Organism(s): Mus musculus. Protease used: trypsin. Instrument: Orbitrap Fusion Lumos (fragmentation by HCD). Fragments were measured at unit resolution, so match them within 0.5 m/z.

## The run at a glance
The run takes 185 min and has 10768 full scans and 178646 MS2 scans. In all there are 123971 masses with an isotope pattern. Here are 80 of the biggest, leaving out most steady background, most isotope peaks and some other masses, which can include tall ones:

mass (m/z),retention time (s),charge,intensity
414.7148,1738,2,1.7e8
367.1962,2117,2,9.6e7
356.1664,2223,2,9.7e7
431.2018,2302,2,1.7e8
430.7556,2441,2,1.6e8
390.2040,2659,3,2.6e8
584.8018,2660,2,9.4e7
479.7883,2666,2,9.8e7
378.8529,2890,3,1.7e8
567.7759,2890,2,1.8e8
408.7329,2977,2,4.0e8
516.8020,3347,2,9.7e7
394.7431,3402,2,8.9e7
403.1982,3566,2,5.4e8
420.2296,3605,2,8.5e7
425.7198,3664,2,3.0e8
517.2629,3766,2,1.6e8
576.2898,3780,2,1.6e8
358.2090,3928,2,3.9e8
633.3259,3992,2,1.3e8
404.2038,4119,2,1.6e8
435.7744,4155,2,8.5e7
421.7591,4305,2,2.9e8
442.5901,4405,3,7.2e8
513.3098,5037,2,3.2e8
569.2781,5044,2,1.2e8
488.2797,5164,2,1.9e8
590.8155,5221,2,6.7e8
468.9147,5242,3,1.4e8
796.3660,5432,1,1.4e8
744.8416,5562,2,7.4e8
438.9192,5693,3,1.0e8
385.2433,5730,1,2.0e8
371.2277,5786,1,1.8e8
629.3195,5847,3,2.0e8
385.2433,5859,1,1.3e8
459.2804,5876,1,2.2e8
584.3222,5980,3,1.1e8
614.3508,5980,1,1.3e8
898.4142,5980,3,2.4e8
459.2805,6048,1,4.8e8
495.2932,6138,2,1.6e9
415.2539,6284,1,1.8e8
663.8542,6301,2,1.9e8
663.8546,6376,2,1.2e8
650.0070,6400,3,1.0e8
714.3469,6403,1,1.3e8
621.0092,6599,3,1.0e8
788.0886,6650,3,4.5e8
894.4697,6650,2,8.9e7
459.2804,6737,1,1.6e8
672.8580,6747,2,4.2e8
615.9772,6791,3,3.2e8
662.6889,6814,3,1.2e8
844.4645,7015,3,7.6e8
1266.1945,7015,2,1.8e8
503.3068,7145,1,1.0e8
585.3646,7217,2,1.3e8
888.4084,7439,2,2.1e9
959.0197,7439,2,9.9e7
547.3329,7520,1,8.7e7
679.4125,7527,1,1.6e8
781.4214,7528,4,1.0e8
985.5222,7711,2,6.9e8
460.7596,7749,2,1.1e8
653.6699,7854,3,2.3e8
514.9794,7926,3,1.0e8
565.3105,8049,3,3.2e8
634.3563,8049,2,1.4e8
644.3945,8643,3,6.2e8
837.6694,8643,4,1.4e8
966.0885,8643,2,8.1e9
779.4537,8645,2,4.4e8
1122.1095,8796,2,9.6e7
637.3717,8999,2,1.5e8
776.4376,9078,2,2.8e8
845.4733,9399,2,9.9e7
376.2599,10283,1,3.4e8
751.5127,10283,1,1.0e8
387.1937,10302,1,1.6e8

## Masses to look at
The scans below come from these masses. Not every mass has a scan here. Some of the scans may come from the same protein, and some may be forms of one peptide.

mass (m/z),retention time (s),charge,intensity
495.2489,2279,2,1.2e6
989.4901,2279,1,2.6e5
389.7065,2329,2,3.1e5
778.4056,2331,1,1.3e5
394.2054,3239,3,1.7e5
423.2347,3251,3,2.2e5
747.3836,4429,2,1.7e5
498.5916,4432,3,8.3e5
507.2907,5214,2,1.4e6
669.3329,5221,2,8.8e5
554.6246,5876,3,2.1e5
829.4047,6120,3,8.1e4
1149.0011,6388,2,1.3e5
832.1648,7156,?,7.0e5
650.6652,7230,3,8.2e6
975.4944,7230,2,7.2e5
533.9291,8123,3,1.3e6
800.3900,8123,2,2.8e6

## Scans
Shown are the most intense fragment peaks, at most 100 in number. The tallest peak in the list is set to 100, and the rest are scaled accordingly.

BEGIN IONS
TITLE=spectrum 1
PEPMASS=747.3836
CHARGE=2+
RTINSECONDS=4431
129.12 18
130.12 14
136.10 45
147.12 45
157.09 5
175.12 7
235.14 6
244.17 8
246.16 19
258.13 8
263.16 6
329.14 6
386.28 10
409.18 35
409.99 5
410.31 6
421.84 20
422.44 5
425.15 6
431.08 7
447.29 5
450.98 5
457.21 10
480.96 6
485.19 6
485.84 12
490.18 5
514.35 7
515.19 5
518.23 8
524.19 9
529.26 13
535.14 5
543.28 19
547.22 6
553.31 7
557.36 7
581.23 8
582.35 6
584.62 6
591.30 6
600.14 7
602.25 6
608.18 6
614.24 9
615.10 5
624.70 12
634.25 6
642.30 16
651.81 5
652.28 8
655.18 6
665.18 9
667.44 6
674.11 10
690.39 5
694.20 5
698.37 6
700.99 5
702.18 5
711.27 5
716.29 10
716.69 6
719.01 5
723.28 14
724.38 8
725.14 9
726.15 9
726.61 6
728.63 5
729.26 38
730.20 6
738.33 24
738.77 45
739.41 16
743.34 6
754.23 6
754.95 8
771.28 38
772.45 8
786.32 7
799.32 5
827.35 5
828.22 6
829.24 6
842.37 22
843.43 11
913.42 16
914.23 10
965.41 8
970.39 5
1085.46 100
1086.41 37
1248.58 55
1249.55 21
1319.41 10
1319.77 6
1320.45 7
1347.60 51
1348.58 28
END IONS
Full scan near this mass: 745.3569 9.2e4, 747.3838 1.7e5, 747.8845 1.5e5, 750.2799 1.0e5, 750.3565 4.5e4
Peak labels:
129.12 a1+ or y1-H2O+
136.10 imm. Y
147.12 y1+
246.16 y2+
258.13 b2+
329.14 b3+
386.28 b7++
409.18 y3+
409.99 y3+ iso1
421.84 b8++
457.21 b9++
485.84 b10++
524.19 y4+
529.26 b5+
543.28 b11++
581.23 y5+
614.24 a6+
624.70 b12++
634.25 y6-H2O+
642.30 b6+
652.28 y6+
723.28 y7+
724.38 y7+ iso1
738.33 precursor-H2O++
743.34 a7+
754.23 b7-NH3+
771.28 b7+
772.45 b7+ iso1
842.37 b8+
843.43 b8+ iso1
913.42 b9+
914.23 b9+ iso1
965.41 y9+
970.39 b10+
1085.46 b11+
1086.41 b11+ iso1
1248.58 b12+
1249.55 b12+ iso1
1347.60 b13+
1348.58 b13+ iso1
Proposed sequence: RTAAELEAAGDYVK - almost certain

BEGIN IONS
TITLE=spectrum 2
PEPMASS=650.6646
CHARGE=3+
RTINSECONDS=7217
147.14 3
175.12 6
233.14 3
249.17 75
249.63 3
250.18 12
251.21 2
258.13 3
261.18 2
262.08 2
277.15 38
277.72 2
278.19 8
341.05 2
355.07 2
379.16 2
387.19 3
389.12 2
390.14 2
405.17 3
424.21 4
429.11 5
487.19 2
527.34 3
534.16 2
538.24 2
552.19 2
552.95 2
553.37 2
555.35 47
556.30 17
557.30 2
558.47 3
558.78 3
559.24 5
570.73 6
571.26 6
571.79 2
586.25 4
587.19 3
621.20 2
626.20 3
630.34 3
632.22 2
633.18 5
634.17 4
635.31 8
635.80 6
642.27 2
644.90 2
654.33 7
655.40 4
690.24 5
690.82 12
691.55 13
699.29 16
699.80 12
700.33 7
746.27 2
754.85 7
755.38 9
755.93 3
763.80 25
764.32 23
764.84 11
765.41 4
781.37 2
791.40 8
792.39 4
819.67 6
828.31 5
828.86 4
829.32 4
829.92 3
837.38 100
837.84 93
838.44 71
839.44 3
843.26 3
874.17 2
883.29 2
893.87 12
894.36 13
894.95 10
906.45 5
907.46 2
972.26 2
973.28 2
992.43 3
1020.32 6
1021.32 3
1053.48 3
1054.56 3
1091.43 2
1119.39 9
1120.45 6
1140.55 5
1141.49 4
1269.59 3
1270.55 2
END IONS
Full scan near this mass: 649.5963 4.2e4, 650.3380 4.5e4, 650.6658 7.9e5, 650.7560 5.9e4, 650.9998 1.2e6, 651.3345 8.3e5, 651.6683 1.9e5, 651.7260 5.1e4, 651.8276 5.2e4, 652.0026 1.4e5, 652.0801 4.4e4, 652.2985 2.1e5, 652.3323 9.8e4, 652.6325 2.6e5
Peak labels:
175.12 y1+
249.17 a2+
277.15 b2+
387.19 y3+
424.21 b3+
527.34 y9++
553.37 b4+
555.35 y5+
556.30 y5+ iso1
570.73 y10++
635.31 y11++
654.33 y6+
655.40 y6+ iso1
690.82 y12-NH3++ or y12-H2O++
699.29 y12++
755.38 y13-NH3++ or y13-H2O++
763.80 y13++
791.40 y7+
837.38 y14++
894.36 y15++
906.45 y8+
907.46 y8+ iso1
1053.48 y9+
1054.56 y9+ iso1
1140.55 y10+
1269.59 y11+
1270.55 y11+ iso1
Proposed sequence: YLFEQESFDHVPALVR - almost certain

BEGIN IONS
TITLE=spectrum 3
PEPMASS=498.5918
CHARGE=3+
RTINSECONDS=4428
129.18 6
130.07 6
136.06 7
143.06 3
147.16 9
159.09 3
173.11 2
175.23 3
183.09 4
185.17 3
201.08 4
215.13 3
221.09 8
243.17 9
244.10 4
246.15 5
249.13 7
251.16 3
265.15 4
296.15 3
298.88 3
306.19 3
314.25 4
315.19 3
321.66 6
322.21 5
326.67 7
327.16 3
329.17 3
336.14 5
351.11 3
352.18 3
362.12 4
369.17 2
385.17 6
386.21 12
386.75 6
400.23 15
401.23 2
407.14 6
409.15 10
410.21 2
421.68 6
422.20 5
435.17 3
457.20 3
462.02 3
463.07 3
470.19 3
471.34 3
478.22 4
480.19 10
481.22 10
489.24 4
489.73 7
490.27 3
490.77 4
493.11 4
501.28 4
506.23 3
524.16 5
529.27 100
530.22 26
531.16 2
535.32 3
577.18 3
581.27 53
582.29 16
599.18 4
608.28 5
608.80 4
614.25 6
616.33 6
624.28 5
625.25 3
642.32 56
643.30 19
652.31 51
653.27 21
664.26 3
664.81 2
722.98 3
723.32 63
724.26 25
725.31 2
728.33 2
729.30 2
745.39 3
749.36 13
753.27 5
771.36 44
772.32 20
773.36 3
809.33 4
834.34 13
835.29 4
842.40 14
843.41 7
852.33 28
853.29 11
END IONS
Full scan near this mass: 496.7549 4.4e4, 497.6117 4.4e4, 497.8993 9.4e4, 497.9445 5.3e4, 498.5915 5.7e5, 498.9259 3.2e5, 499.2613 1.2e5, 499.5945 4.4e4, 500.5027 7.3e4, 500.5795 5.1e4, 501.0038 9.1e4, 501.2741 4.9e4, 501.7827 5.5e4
The same neutral mass as scan 1, at another charge and at about the same time. The peaks in common include that scan's b8+, y1+, y2+, y3+, y4+, y5+, y6+ and y7+.
Peak labels:
136.06 imm. Y
147.16 y1+
246.15 y2+
329.17 b3+
386.21 b7++
400.23 b4+
401.23 b4+ iso1
409.15 y3+
410.21 y3+ iso1
506.23 y4-H2O+
524.16 y4+
529.27 b5+
530.22 b5+ iso1
581.27 y5+
582.29 y5+ iso1
642.32 b6+
643.30 b6+ iso1
652.31 y6+
653.27 y6+ iso1
723.32 y7+
724.26 y7+ iso1
771.36 b7+
772.32 b7+ iso1
834.34 y8-H2O+
835.29 y8-H2O+ iso1
842.40 b8+
843.41 b8+ iso1
852.33 y8+
853.29 y8+ iso1
Proposed sequence: RTAAELEAAGDYVK - almost certain

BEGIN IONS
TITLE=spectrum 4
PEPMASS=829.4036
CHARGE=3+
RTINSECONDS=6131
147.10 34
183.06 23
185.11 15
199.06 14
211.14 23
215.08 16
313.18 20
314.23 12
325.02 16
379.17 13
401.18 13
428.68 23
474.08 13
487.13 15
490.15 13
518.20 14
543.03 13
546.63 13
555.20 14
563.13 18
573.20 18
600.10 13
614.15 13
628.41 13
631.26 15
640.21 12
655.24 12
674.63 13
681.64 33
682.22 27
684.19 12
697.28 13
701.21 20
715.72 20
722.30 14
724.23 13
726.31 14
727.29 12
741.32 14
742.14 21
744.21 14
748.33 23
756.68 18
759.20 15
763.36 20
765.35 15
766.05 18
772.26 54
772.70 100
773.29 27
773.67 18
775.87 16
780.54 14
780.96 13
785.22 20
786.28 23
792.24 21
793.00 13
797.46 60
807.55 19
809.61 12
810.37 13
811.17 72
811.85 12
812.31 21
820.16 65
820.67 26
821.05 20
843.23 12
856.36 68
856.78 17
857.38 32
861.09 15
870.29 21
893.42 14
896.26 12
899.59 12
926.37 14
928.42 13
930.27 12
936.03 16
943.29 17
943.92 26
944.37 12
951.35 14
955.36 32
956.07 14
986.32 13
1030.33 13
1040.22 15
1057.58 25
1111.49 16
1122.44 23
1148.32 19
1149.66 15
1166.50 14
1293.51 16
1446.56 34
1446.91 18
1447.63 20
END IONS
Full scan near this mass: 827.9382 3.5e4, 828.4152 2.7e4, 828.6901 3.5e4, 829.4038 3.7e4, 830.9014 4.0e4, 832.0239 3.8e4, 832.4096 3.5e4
Peak labels:
215.08 a2+
401.18 y3+
487.13 b4+
701.21 b6+
741.32 y7-H2O+
759.20 y7+
766.05 b13++
786.28 y14++ or y21+++
856.36 y8+
955.36 y9+
1057.58 y19++
Proposed sequence: ELEDLTVDTEKEQVPGDVSPER as its M+1 isotope - almost certain

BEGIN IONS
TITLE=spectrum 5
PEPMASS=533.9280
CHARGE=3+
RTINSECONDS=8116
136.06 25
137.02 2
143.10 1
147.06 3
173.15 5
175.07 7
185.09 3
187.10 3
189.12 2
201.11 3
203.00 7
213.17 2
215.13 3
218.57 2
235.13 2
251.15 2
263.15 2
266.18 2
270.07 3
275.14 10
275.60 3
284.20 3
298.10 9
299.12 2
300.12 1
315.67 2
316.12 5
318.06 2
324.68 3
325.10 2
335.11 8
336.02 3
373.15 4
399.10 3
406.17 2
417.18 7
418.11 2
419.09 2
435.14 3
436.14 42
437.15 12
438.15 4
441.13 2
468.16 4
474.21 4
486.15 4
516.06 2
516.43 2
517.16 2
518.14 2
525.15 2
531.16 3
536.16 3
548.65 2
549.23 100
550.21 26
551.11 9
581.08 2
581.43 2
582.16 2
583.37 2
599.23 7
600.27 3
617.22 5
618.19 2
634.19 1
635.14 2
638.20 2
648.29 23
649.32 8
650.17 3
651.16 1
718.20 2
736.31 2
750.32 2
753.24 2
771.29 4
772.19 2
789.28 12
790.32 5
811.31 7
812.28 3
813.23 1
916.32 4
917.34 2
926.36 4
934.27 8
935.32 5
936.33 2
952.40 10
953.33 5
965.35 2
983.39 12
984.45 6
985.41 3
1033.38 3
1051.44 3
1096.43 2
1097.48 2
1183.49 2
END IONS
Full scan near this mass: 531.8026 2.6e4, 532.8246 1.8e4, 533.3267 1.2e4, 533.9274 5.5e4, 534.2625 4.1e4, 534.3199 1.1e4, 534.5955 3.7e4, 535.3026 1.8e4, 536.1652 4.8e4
Peak labels:
136.06 imm. Y
185.09 b2-H2O+
203.00 b2+
275.14 y4++
298.10 b3-H2O+
316.12 b3+
318.06 y2-NH3+
335.11 y2+
399.10 b4-H2O+
406.17 y6++
417.18 b4+
436.14 y3+
437.15 y3+ iso1
486.15 b5-H2O+
549.23 y4+
550.21 y4+ iso1
599.23 b6-H2O+
600.27 b6-H2O+ iso1
617.22 b6+
618.19 b6+ iso1
648.29 y5+
649.32 y5+ iso1
771.29 b8-H2O+
772.19 b8-H2O+ iso1
789.28 b8+
790.32 b8+ iso1
811.31 y6+
812.28 y6+ iso1
926.36 y7+
952.40 b9+
953.33 b9+ iso1
983.39 y8+
984.45 y8+ iso1
1051.44 b10+
1183.49 y10+
Proposed sequence: DSLTSLGDYVLTC(cam)R - almost certain

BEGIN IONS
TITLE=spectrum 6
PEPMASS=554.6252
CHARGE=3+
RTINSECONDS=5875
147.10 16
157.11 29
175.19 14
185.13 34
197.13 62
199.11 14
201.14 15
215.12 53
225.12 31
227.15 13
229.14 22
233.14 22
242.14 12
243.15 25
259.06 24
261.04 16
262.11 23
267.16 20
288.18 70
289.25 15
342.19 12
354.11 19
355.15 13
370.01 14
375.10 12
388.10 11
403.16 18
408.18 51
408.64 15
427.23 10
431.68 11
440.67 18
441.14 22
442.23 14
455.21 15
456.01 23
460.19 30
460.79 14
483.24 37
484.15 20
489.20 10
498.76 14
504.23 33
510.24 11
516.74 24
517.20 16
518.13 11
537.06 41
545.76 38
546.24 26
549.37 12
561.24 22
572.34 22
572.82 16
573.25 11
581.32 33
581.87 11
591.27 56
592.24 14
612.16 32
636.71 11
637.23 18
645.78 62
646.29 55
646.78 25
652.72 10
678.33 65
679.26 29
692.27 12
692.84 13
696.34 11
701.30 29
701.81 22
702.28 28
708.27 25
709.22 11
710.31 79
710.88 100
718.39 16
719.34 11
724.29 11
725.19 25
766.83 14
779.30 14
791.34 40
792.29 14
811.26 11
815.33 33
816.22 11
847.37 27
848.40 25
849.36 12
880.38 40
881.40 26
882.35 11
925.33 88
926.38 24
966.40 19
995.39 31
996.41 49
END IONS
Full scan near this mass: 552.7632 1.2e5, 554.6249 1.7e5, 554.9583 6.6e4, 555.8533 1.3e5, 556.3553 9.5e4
Peak labels:
157.11 y1-H2O+
175.19 y1+
215.12 a2+
225.12 b2-H2O+
243.15 b2+
288.18 y2+
354.11 b3-H2O+
403.16 y3+
460.19 y8++
504.23 y4+
516.74 y9++
581.32 y10++
591.27 y5+
592.24 y5+ iso1
645.78 y11++
678.33 y6+
679.26 y6+ iso1
710.31 y12++
766.83 y13++
791.34 y7+
792.29 y7+ iso1
Proposed sequence: ELEEELKLSSTDLR - almost certain

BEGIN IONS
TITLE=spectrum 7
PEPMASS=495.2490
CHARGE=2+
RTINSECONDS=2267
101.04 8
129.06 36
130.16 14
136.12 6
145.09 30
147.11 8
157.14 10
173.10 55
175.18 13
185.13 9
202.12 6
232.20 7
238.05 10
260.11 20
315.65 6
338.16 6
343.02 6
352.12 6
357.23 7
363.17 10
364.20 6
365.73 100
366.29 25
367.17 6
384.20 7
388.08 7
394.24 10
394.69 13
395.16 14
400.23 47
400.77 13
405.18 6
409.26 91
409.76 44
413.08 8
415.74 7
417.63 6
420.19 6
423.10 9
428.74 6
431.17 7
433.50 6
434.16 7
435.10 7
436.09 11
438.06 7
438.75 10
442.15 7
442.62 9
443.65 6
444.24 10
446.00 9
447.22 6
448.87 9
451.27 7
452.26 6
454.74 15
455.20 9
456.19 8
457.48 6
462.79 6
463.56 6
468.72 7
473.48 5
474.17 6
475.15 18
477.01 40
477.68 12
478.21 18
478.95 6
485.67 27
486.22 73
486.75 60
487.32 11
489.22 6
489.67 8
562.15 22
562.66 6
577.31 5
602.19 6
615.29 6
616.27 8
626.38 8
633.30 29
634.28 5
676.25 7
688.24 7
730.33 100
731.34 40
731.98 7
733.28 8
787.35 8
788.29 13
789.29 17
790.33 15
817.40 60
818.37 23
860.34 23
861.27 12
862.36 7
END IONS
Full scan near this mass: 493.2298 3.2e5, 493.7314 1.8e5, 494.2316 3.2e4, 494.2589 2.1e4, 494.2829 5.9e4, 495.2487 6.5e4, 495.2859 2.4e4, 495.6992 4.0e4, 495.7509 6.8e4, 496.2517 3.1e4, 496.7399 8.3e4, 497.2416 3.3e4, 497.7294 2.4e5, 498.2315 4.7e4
Peak labels:
129.06 y1-H2O+
145.09 a2+
147.11 y1+
173.10 b2+
232.20 a3+
260.11 b3+
357.23 b4+
365.73 y8++
409.26 y9++
475.15 y5+
486.22 precursor-H2O++
562.15 y6+
615.29 y7-H2O+
616.27 y7-NH3+
633.30 y7+
634.28 y7+ iso1
730.33 y8+
731.34 y8+ iso1
817.40 y9+
818.37 y9+ iso1
Proposed sequence: TASPASPSGSK - almost certain

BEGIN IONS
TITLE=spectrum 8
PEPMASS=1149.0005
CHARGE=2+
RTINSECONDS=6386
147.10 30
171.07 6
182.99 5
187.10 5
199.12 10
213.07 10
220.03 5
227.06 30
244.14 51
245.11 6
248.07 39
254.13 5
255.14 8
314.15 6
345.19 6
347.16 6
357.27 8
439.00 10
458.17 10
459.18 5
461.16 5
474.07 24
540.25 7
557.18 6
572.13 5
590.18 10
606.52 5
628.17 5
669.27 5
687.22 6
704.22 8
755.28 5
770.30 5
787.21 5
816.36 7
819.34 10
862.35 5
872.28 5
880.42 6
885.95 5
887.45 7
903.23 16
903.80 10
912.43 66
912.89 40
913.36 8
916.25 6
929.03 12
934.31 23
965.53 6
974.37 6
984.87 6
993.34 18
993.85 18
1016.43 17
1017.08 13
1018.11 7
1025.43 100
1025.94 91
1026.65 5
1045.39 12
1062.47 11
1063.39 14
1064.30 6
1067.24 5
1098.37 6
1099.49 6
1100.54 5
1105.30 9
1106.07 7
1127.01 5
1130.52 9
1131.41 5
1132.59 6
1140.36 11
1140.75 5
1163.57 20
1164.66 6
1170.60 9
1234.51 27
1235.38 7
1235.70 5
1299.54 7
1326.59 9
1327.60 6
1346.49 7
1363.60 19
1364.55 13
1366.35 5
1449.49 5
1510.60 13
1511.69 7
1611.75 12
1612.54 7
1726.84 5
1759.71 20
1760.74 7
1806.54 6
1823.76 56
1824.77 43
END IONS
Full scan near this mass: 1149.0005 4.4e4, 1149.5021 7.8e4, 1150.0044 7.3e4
Peak labels:
147.10 y1+
220.03 a2+
227.06 y2-NH3+
244.14 y2+
248.07 b2+
345.19 b3+
357.27 y3+
458.17 y4+
474.07 b4+
540.25 y5-NH3+
557.18 y5+
704.22 y6+
787.21 b7+
819.34 y7+
912.43 y16++
916.25 b8-H2O+
934.31 b8+
1016.43 y18-H2O++
1025.43 y18++
1045.39 b9-H2O+
1062.47 y9+
1063.39 b9+
1064.30 b9+ iso1
1105.30 y19++
1163.57 y10+
1164.66 y10+ iso1
1234.51 y11+
1363.60 y12+
1364.55 y12+ iso1
1510.60 y13+
1511.69 y13+ iso1
1611.75 y14+
1726.84 y15+
1823.76 y16+
1824.77 y16+ iso1
Proposed sequence: SC(cam)PEPDTFEATQDDM(ox)VTLPK - almost certain

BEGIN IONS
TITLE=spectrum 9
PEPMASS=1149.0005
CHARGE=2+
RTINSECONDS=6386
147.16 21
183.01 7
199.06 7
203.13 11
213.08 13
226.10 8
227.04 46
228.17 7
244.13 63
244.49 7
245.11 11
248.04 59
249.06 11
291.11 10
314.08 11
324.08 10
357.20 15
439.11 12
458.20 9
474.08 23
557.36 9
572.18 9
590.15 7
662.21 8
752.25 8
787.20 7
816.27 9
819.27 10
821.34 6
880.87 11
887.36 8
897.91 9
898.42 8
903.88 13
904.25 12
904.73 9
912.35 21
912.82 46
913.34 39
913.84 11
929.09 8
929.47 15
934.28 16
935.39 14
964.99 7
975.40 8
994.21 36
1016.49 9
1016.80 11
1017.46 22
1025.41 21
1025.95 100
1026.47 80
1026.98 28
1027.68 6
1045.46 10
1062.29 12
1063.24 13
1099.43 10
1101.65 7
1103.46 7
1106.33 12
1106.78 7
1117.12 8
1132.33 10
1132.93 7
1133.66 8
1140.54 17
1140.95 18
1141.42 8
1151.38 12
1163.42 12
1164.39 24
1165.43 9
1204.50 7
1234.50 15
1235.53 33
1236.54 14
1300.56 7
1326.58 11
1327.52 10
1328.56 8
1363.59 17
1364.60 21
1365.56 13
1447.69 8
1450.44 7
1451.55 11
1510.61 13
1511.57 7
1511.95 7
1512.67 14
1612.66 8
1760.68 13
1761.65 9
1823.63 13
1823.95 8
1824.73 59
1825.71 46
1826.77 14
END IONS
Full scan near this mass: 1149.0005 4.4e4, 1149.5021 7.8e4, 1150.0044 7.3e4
Same precursor as scan 8 and at about the same time. Shared peaks include scan 8's y4+, y5+, y7+, y10+, y11+, y12+, y13+ and y16++.
Peak labels:
147.16 y1+
226.10 y2-H2O+
244.13 y2+
248.04 b2+
357.20 y3+
458.20 y4+
474.08 b4+
557.36 y5+
787.20 b7+
819.27 y7+
912.82 y16++
934.28 b8+
1025.95 y18++
1045.46 y9-NH3+ or b9-H2O+
1063.24 b9+
1163.42 y10+
1234.50 y11+
1235.53 b11+
1236.54 b11+ iso1
1363.59 y12+
1450.44 a13+
1510.61 y13+
1511.57 y13+ iso1
Proposed sequence: SC(cam)PEPDTFEATQDDM(ox)VTLPK - almost certain

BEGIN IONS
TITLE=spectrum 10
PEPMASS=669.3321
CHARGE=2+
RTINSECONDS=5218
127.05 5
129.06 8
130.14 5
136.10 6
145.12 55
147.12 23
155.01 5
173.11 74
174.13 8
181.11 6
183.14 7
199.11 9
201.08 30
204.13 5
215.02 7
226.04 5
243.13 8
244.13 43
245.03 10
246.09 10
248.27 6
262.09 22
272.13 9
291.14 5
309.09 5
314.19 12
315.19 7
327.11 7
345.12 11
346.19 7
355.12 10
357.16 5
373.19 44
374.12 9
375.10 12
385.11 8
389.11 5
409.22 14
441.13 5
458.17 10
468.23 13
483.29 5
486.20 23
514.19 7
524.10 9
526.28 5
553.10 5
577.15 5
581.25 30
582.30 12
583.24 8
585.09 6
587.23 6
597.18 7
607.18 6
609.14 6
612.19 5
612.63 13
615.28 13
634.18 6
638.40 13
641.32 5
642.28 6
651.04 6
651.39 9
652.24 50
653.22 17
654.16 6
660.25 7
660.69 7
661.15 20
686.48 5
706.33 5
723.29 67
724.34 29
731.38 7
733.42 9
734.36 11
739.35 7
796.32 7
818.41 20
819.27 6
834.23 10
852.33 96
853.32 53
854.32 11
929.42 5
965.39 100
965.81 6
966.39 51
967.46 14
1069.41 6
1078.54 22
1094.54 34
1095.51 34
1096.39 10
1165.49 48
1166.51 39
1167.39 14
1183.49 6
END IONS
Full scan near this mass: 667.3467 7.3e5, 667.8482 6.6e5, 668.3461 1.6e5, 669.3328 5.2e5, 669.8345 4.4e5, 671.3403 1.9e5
Relative to scan 1, this peptide measures about 156.10 Da lighter. Recurring here: scan 1's y1+, y2+, y3+, y4+, y5+, y6+, y7+ and y9+. Moved by the same mass: that scan's b3+ to 173.11 (b2+ here), b5+ to 373.19 (b4+ here), b6+ to 486.20 (b5+ here), b7+ to 615.28 (b6+ here), b11+ to 929.42 (b10+ here).
Peak labels:
129.06 y1-H2O+
136.10 imm. Y
145.12 a2+
147.12 y1+
155.01 b2-H2O+
173.11 b2+
226.04 b3-H2O+
244.13 b3+
246.09 y2+
345.12 a4+
355.12 b4-H2O+
373.19 b4+
374.12 b4+ iso1
409.22 y3+
458.17 a5+
468.23 b5-H2O+
483.29 y9++
486.20 b5+
524.10 y4+
581.25 y5+
582.30 y5+ iso1
587.23 a6+
597.18 b6-H2O+
615.28 b6+
634.18 y6-H2O+
652.24 y6+
653.22 y6+ iso1
660.25 precursor-H2O++
706.33 y7-NH3+
723.29 y7+
724.34 y7+ iso1
739.35 b8-H2O+
796.32 b9-H2O+
852.33 y8+
853.32 y8+ iso1
929.42 b10+
965.39 y9+
1094.54 y10+
1165.49 y11+
1166.51 y11+ iso1
Proposed sequence: TAAELEAAGDYVK - almost certain

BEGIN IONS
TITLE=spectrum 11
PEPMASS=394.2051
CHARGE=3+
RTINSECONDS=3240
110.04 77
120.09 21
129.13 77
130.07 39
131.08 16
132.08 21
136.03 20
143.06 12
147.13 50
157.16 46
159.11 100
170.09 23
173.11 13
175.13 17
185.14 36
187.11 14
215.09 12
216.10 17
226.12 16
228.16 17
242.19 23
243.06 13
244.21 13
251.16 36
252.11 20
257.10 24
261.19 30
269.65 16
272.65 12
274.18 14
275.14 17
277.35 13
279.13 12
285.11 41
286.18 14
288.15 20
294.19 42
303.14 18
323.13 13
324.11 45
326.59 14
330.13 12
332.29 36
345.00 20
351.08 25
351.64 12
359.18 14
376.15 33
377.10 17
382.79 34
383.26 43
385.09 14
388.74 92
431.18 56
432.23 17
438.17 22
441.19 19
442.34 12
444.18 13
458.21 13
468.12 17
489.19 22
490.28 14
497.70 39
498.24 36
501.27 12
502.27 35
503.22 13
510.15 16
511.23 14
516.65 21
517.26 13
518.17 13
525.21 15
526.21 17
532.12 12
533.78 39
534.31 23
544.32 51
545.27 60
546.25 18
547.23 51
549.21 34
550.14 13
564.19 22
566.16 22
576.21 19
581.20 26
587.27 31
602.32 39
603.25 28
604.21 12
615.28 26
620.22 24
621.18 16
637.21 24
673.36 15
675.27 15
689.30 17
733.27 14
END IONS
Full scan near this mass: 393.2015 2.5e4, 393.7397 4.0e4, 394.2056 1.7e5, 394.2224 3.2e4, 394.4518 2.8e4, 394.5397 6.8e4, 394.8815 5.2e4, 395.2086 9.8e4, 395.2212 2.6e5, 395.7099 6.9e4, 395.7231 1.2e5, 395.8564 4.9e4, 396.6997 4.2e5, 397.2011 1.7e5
Peak labels:
110.04 imm. H
120.09 imm. F
129.13 y1-H2O+
147.13 y1+
159.11 imm. W
272.65 y4++
294.19 y2+
324.11 b2+
332.29 y8+++
376.15 b6++
431.18 y3+
432.23 y3+ iso1
438.17 b3+
444.18 b7++
497.70 y8++
544.32 y4+
566.16 b4+
615.28 y5+
637.21 b5+
Proposed sequence: WHNQALHFK - almost certain

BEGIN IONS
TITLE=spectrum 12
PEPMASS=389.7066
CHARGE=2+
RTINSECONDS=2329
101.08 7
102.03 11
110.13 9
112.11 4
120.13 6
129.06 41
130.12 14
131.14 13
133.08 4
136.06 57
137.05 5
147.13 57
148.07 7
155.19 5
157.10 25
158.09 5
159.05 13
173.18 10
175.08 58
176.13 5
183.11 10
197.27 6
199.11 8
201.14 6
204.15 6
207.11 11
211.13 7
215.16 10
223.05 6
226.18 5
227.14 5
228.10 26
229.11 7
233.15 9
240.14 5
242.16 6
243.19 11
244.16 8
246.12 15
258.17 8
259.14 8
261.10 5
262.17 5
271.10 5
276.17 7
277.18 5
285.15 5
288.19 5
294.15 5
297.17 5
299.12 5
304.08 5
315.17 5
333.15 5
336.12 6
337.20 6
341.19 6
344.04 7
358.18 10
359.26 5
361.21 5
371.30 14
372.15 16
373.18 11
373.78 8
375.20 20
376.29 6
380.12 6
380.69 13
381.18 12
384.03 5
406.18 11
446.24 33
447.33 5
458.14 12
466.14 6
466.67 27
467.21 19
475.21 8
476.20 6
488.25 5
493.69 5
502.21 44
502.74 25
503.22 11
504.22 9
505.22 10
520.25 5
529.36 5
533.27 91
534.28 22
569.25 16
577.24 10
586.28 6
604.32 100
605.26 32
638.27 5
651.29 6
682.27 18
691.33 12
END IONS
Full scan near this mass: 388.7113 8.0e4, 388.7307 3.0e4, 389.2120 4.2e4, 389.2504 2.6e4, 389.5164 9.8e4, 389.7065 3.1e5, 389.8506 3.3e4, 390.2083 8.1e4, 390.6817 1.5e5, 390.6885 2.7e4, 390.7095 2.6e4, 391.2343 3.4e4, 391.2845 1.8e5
Peak labels:
147.13 a2+
157.10 y1-H2O+ or b2-H2O+
175.08 y1+ or b2+
228.10 b3-H2O+
246.12 b3+
288.19 y2+
315.17 b4-H2O+
333.15 b4+
358.18 y3-NH3+
375.20 y3+
376.29 y3+ iso1
380.69 precursor-H2O++
446.24 y4+
447.33 y4+ iso1
533.27 y5+
534.28 y5+ iso1
604.32 y6+
605.26 y6+ iso1
691.33 y7+
Proposed sequence: SSASASIR - almost certain

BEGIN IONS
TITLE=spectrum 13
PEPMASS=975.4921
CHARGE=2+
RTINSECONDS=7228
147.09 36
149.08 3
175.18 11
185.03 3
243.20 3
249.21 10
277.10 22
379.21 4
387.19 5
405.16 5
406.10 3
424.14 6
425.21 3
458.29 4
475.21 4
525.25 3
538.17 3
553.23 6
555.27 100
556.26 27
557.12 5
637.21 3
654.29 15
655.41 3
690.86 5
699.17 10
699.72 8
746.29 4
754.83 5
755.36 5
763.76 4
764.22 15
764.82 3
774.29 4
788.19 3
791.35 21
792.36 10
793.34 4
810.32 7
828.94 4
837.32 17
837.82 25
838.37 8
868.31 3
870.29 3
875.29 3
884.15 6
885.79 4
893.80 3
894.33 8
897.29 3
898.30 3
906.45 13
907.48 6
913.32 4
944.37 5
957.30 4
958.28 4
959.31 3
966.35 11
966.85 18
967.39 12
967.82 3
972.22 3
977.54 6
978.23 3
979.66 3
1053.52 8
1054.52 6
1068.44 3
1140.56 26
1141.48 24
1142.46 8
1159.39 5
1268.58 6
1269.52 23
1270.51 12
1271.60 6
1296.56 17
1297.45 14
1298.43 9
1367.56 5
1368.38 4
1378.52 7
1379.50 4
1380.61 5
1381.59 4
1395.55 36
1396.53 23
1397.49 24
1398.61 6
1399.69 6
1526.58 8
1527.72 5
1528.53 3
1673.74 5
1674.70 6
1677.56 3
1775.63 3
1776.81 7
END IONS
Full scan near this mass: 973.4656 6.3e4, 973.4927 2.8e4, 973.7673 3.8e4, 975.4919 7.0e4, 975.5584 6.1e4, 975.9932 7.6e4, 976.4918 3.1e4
Same neutral mass as scan 2, in a different charge state and at about the same time. Recurring here: that scan's y8+, y9+, y10+, y11+, y12++, y13++, y14++ and y15++.
Peak labels:
175.18 y1+
249.21 a2+
277.10 b2+
387.19 y3+
424.14 b3+
458.29 y4+
525.25 a4+
538.17 y5-NH3+
553.23 b4+
555.27 y5+
556.26 y5+ iso1
654.29 y6+
655.41 y6+ iso1
699.17 y12++
764.22 y13++
791.35 y7+
810.32 b6+
837.82 y14++
894.33 y15++
897.29 b7+
906.45 y8+
907.48 y8+ iso1
966.35 precursor-H2O++
967.39 precursor-NH3++
1053.52 y9+
1054.52 y9+ iso1
1140.56 y10+
1159.39 b9+
1268.58 a10+
1269.52 y11+
1270.51 y11+ iso1
1296.56 b10+
1297.45 b10+ iso1
1367.56 a11+
1378.52 b11-NH3+
1380.61 y12-NH3+
1381.59 y12-NH3+ iso1
1395.55 b11+
1396.53 b11+ iso1
1397.49 y12+
1398.61 y12+ iso1
1526.58 y13+
1527.72 y13+ iso1
1673.74 y14+
1674.70 y14+ iso1
1775.63 b15+
Proposed sequence: YLFEQESFDHVPALVR - almost certain

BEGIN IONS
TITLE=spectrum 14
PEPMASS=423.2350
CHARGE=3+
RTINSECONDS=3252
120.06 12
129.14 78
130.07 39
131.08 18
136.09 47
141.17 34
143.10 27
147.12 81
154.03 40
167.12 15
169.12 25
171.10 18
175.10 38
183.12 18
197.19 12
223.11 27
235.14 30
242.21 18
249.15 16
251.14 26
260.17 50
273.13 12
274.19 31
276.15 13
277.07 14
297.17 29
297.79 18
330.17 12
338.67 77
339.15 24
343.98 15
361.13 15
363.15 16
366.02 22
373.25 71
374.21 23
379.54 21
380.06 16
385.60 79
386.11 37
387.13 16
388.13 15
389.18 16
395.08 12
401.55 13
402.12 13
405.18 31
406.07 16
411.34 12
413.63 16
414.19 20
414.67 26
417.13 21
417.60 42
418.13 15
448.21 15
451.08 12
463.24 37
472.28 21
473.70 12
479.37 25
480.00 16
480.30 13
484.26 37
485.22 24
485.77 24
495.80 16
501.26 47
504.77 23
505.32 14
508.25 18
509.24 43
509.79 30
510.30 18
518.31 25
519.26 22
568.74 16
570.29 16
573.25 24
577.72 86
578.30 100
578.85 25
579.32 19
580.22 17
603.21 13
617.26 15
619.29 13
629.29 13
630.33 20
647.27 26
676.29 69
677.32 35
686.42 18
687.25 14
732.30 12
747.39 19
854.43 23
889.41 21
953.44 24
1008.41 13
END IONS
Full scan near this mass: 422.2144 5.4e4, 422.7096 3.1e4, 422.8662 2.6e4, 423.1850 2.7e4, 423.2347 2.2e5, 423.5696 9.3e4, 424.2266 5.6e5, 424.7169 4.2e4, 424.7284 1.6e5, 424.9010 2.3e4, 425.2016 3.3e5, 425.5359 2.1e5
Peak labels:
129.14 y1-H2O+
147.12 y1+
223.11 a2+
242.21 y2-H2O+
251.14 b2+
260.17 y2+
385.60 y9+++
389.18 y3+
417.60 precursor-H2O+++
504.77 b8++
508.25 b4+
509.24 y8++
518.31 y4+
578.30 y9++
647.27 y5+
889.41 y7+
1008.41 b8+
Proposed sequence: LHKELEEELK - almost certain

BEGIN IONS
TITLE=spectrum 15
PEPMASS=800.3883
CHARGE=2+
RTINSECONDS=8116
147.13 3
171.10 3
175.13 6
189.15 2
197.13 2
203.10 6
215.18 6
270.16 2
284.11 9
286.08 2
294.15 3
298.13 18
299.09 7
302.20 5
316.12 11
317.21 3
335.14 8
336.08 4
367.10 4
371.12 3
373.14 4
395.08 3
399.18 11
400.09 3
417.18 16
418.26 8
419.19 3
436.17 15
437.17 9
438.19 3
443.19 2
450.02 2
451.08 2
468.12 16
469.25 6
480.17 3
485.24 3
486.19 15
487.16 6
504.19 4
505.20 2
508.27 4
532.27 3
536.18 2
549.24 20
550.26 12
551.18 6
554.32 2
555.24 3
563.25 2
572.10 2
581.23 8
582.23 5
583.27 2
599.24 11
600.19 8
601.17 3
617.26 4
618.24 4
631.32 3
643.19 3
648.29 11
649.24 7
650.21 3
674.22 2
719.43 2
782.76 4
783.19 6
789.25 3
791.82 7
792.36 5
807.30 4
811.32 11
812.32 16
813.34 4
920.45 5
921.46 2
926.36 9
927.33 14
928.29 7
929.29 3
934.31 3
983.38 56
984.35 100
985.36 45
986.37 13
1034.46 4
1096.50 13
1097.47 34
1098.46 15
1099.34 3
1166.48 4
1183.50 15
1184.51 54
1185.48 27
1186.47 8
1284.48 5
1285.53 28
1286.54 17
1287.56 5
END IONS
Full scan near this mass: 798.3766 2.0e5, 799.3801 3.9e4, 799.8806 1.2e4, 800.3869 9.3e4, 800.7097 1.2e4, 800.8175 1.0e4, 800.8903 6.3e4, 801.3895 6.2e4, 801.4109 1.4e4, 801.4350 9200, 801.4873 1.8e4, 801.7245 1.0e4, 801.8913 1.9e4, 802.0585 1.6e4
The same neutral mass as scan 5, in a different charge state and at about the same time. Recurring here: scan 5's y2+, y3+, y4+, y5+, y6+, y7+, y8+ and y10+.
Peak labels:
203.10 b2+
298.13 b3-H2O+
316.12 b3+
335.14 y2+
399.18 b4-H2O+
400.09 b4-H2O+ iso1
417.18 b4+
436.17 y3+
486.19 b5-H2O+
487.16 b5-H2O+ iso1
504.19 b5+
532.27 y4-NH3+
549.24 y4+
599.24 b6-H2O+
617.26 b6+
631.32 y5-NH3+
648.29 y5+
674.22 b7+
789.25 b8+
811.32 y6+
926.36 y7+
934.31 b9-H2O+
983.38 y8+
1096.50 y9+
1166.48 y10-NH3+
1183.50 y10+
Proposed sequence: DSLTSLGDYVLTC(cam)R - almost certain

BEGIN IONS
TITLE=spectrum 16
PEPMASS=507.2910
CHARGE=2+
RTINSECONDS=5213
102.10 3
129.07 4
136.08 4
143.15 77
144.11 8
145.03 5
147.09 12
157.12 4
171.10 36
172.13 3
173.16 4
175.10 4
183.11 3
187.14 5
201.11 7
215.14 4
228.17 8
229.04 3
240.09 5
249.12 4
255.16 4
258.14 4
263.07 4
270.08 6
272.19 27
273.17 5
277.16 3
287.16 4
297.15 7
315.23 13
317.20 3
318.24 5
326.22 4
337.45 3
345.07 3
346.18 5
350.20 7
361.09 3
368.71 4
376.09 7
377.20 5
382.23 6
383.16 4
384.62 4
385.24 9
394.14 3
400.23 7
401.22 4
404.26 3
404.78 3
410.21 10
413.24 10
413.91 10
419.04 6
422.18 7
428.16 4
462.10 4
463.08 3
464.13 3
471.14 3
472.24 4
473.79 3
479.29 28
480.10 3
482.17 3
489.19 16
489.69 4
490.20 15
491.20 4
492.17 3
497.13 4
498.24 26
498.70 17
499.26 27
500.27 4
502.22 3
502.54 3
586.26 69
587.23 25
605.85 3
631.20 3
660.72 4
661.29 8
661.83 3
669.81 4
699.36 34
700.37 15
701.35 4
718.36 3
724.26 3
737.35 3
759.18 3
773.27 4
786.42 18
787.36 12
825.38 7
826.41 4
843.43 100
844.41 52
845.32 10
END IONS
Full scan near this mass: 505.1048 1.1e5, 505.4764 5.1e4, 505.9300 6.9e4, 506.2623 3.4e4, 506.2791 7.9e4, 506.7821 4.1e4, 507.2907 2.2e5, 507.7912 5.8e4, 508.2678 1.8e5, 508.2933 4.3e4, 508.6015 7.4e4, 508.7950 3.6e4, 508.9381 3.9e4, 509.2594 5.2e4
Peak labels:
143.15 a2+
157.12 y1-H2O+
171.10 b2+
175.10 y1+
228.17 b3+
255.16 y2-NH3+
272.19 y2+
287.16 a4+
297.15 b4-H2O+
315.23 b4+
385.24 y3+
410.21 b5-H2O+
413.24 y8-H2O++
428.16 b5+
498.24 precursor-H2O++
499.26 y4+
500.27 y4+ iso1
586.26 y5+
587.23 y5+ iso1
699.36 y6+
700.37 y6+ iso1
786.42 y7+
843.43 y8+
844.41 y8+ iso1
Proposed sequence: GLGSLSNLPR - almost certain

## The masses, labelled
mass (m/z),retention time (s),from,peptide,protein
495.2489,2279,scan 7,TASPASPSGSK,Sh2d3c
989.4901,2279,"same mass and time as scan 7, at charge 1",TASPASPSGSK,Sh2d3c
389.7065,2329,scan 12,SSASASIR,Sh2d3c
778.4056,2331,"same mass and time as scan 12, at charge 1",SSASASIR,Sh2d3c
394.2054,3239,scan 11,WHNQALHFK,Sh2d3c
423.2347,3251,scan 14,LHKELEEELK,Sh2d3c
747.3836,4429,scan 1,RTAAELEAAGDYVK,Sh2d3c
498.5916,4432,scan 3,RTAAELEAAGDYVK,Sh2d3c
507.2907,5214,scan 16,GLGSLSNLPR,Sh2d3c
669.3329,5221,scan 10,TAAELEAAGDYVK,Sh2d3c
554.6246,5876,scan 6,ELEEELKLSSTDLR,Sh2d3c
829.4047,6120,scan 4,ELEDLTVDTEKEQVPGDVSPER as its M+1 isotope,Sh2d3c
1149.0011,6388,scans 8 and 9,SC(cam)PEPDTFEATQDDM(ox)VTLPK,Sh2d3c
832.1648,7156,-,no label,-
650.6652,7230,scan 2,YLFEQESFDHVPALVR,Sh2d3c
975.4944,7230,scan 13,YLFEQESFDHVPALVR,Sh2d3c
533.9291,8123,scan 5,DSLTSLGDYVLTC(cam)R,Sh2d3c
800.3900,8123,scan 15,DSLTSLGDYVLTC(cam)R,Sh2d3c

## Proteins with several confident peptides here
- Scans 1, 2, 3, 4, 5, 6, 7, 8, 9, 10, 11, 12, 13, 14, 15 and 16: 12 peptides of SH2 domain-containing protein 3C (Sh2d3c, Q9QZS8). These scans cover residues 19-28, 35-62, 146-180, 195-211, 239-261, 278-293 and 336-346 of its 854 residues.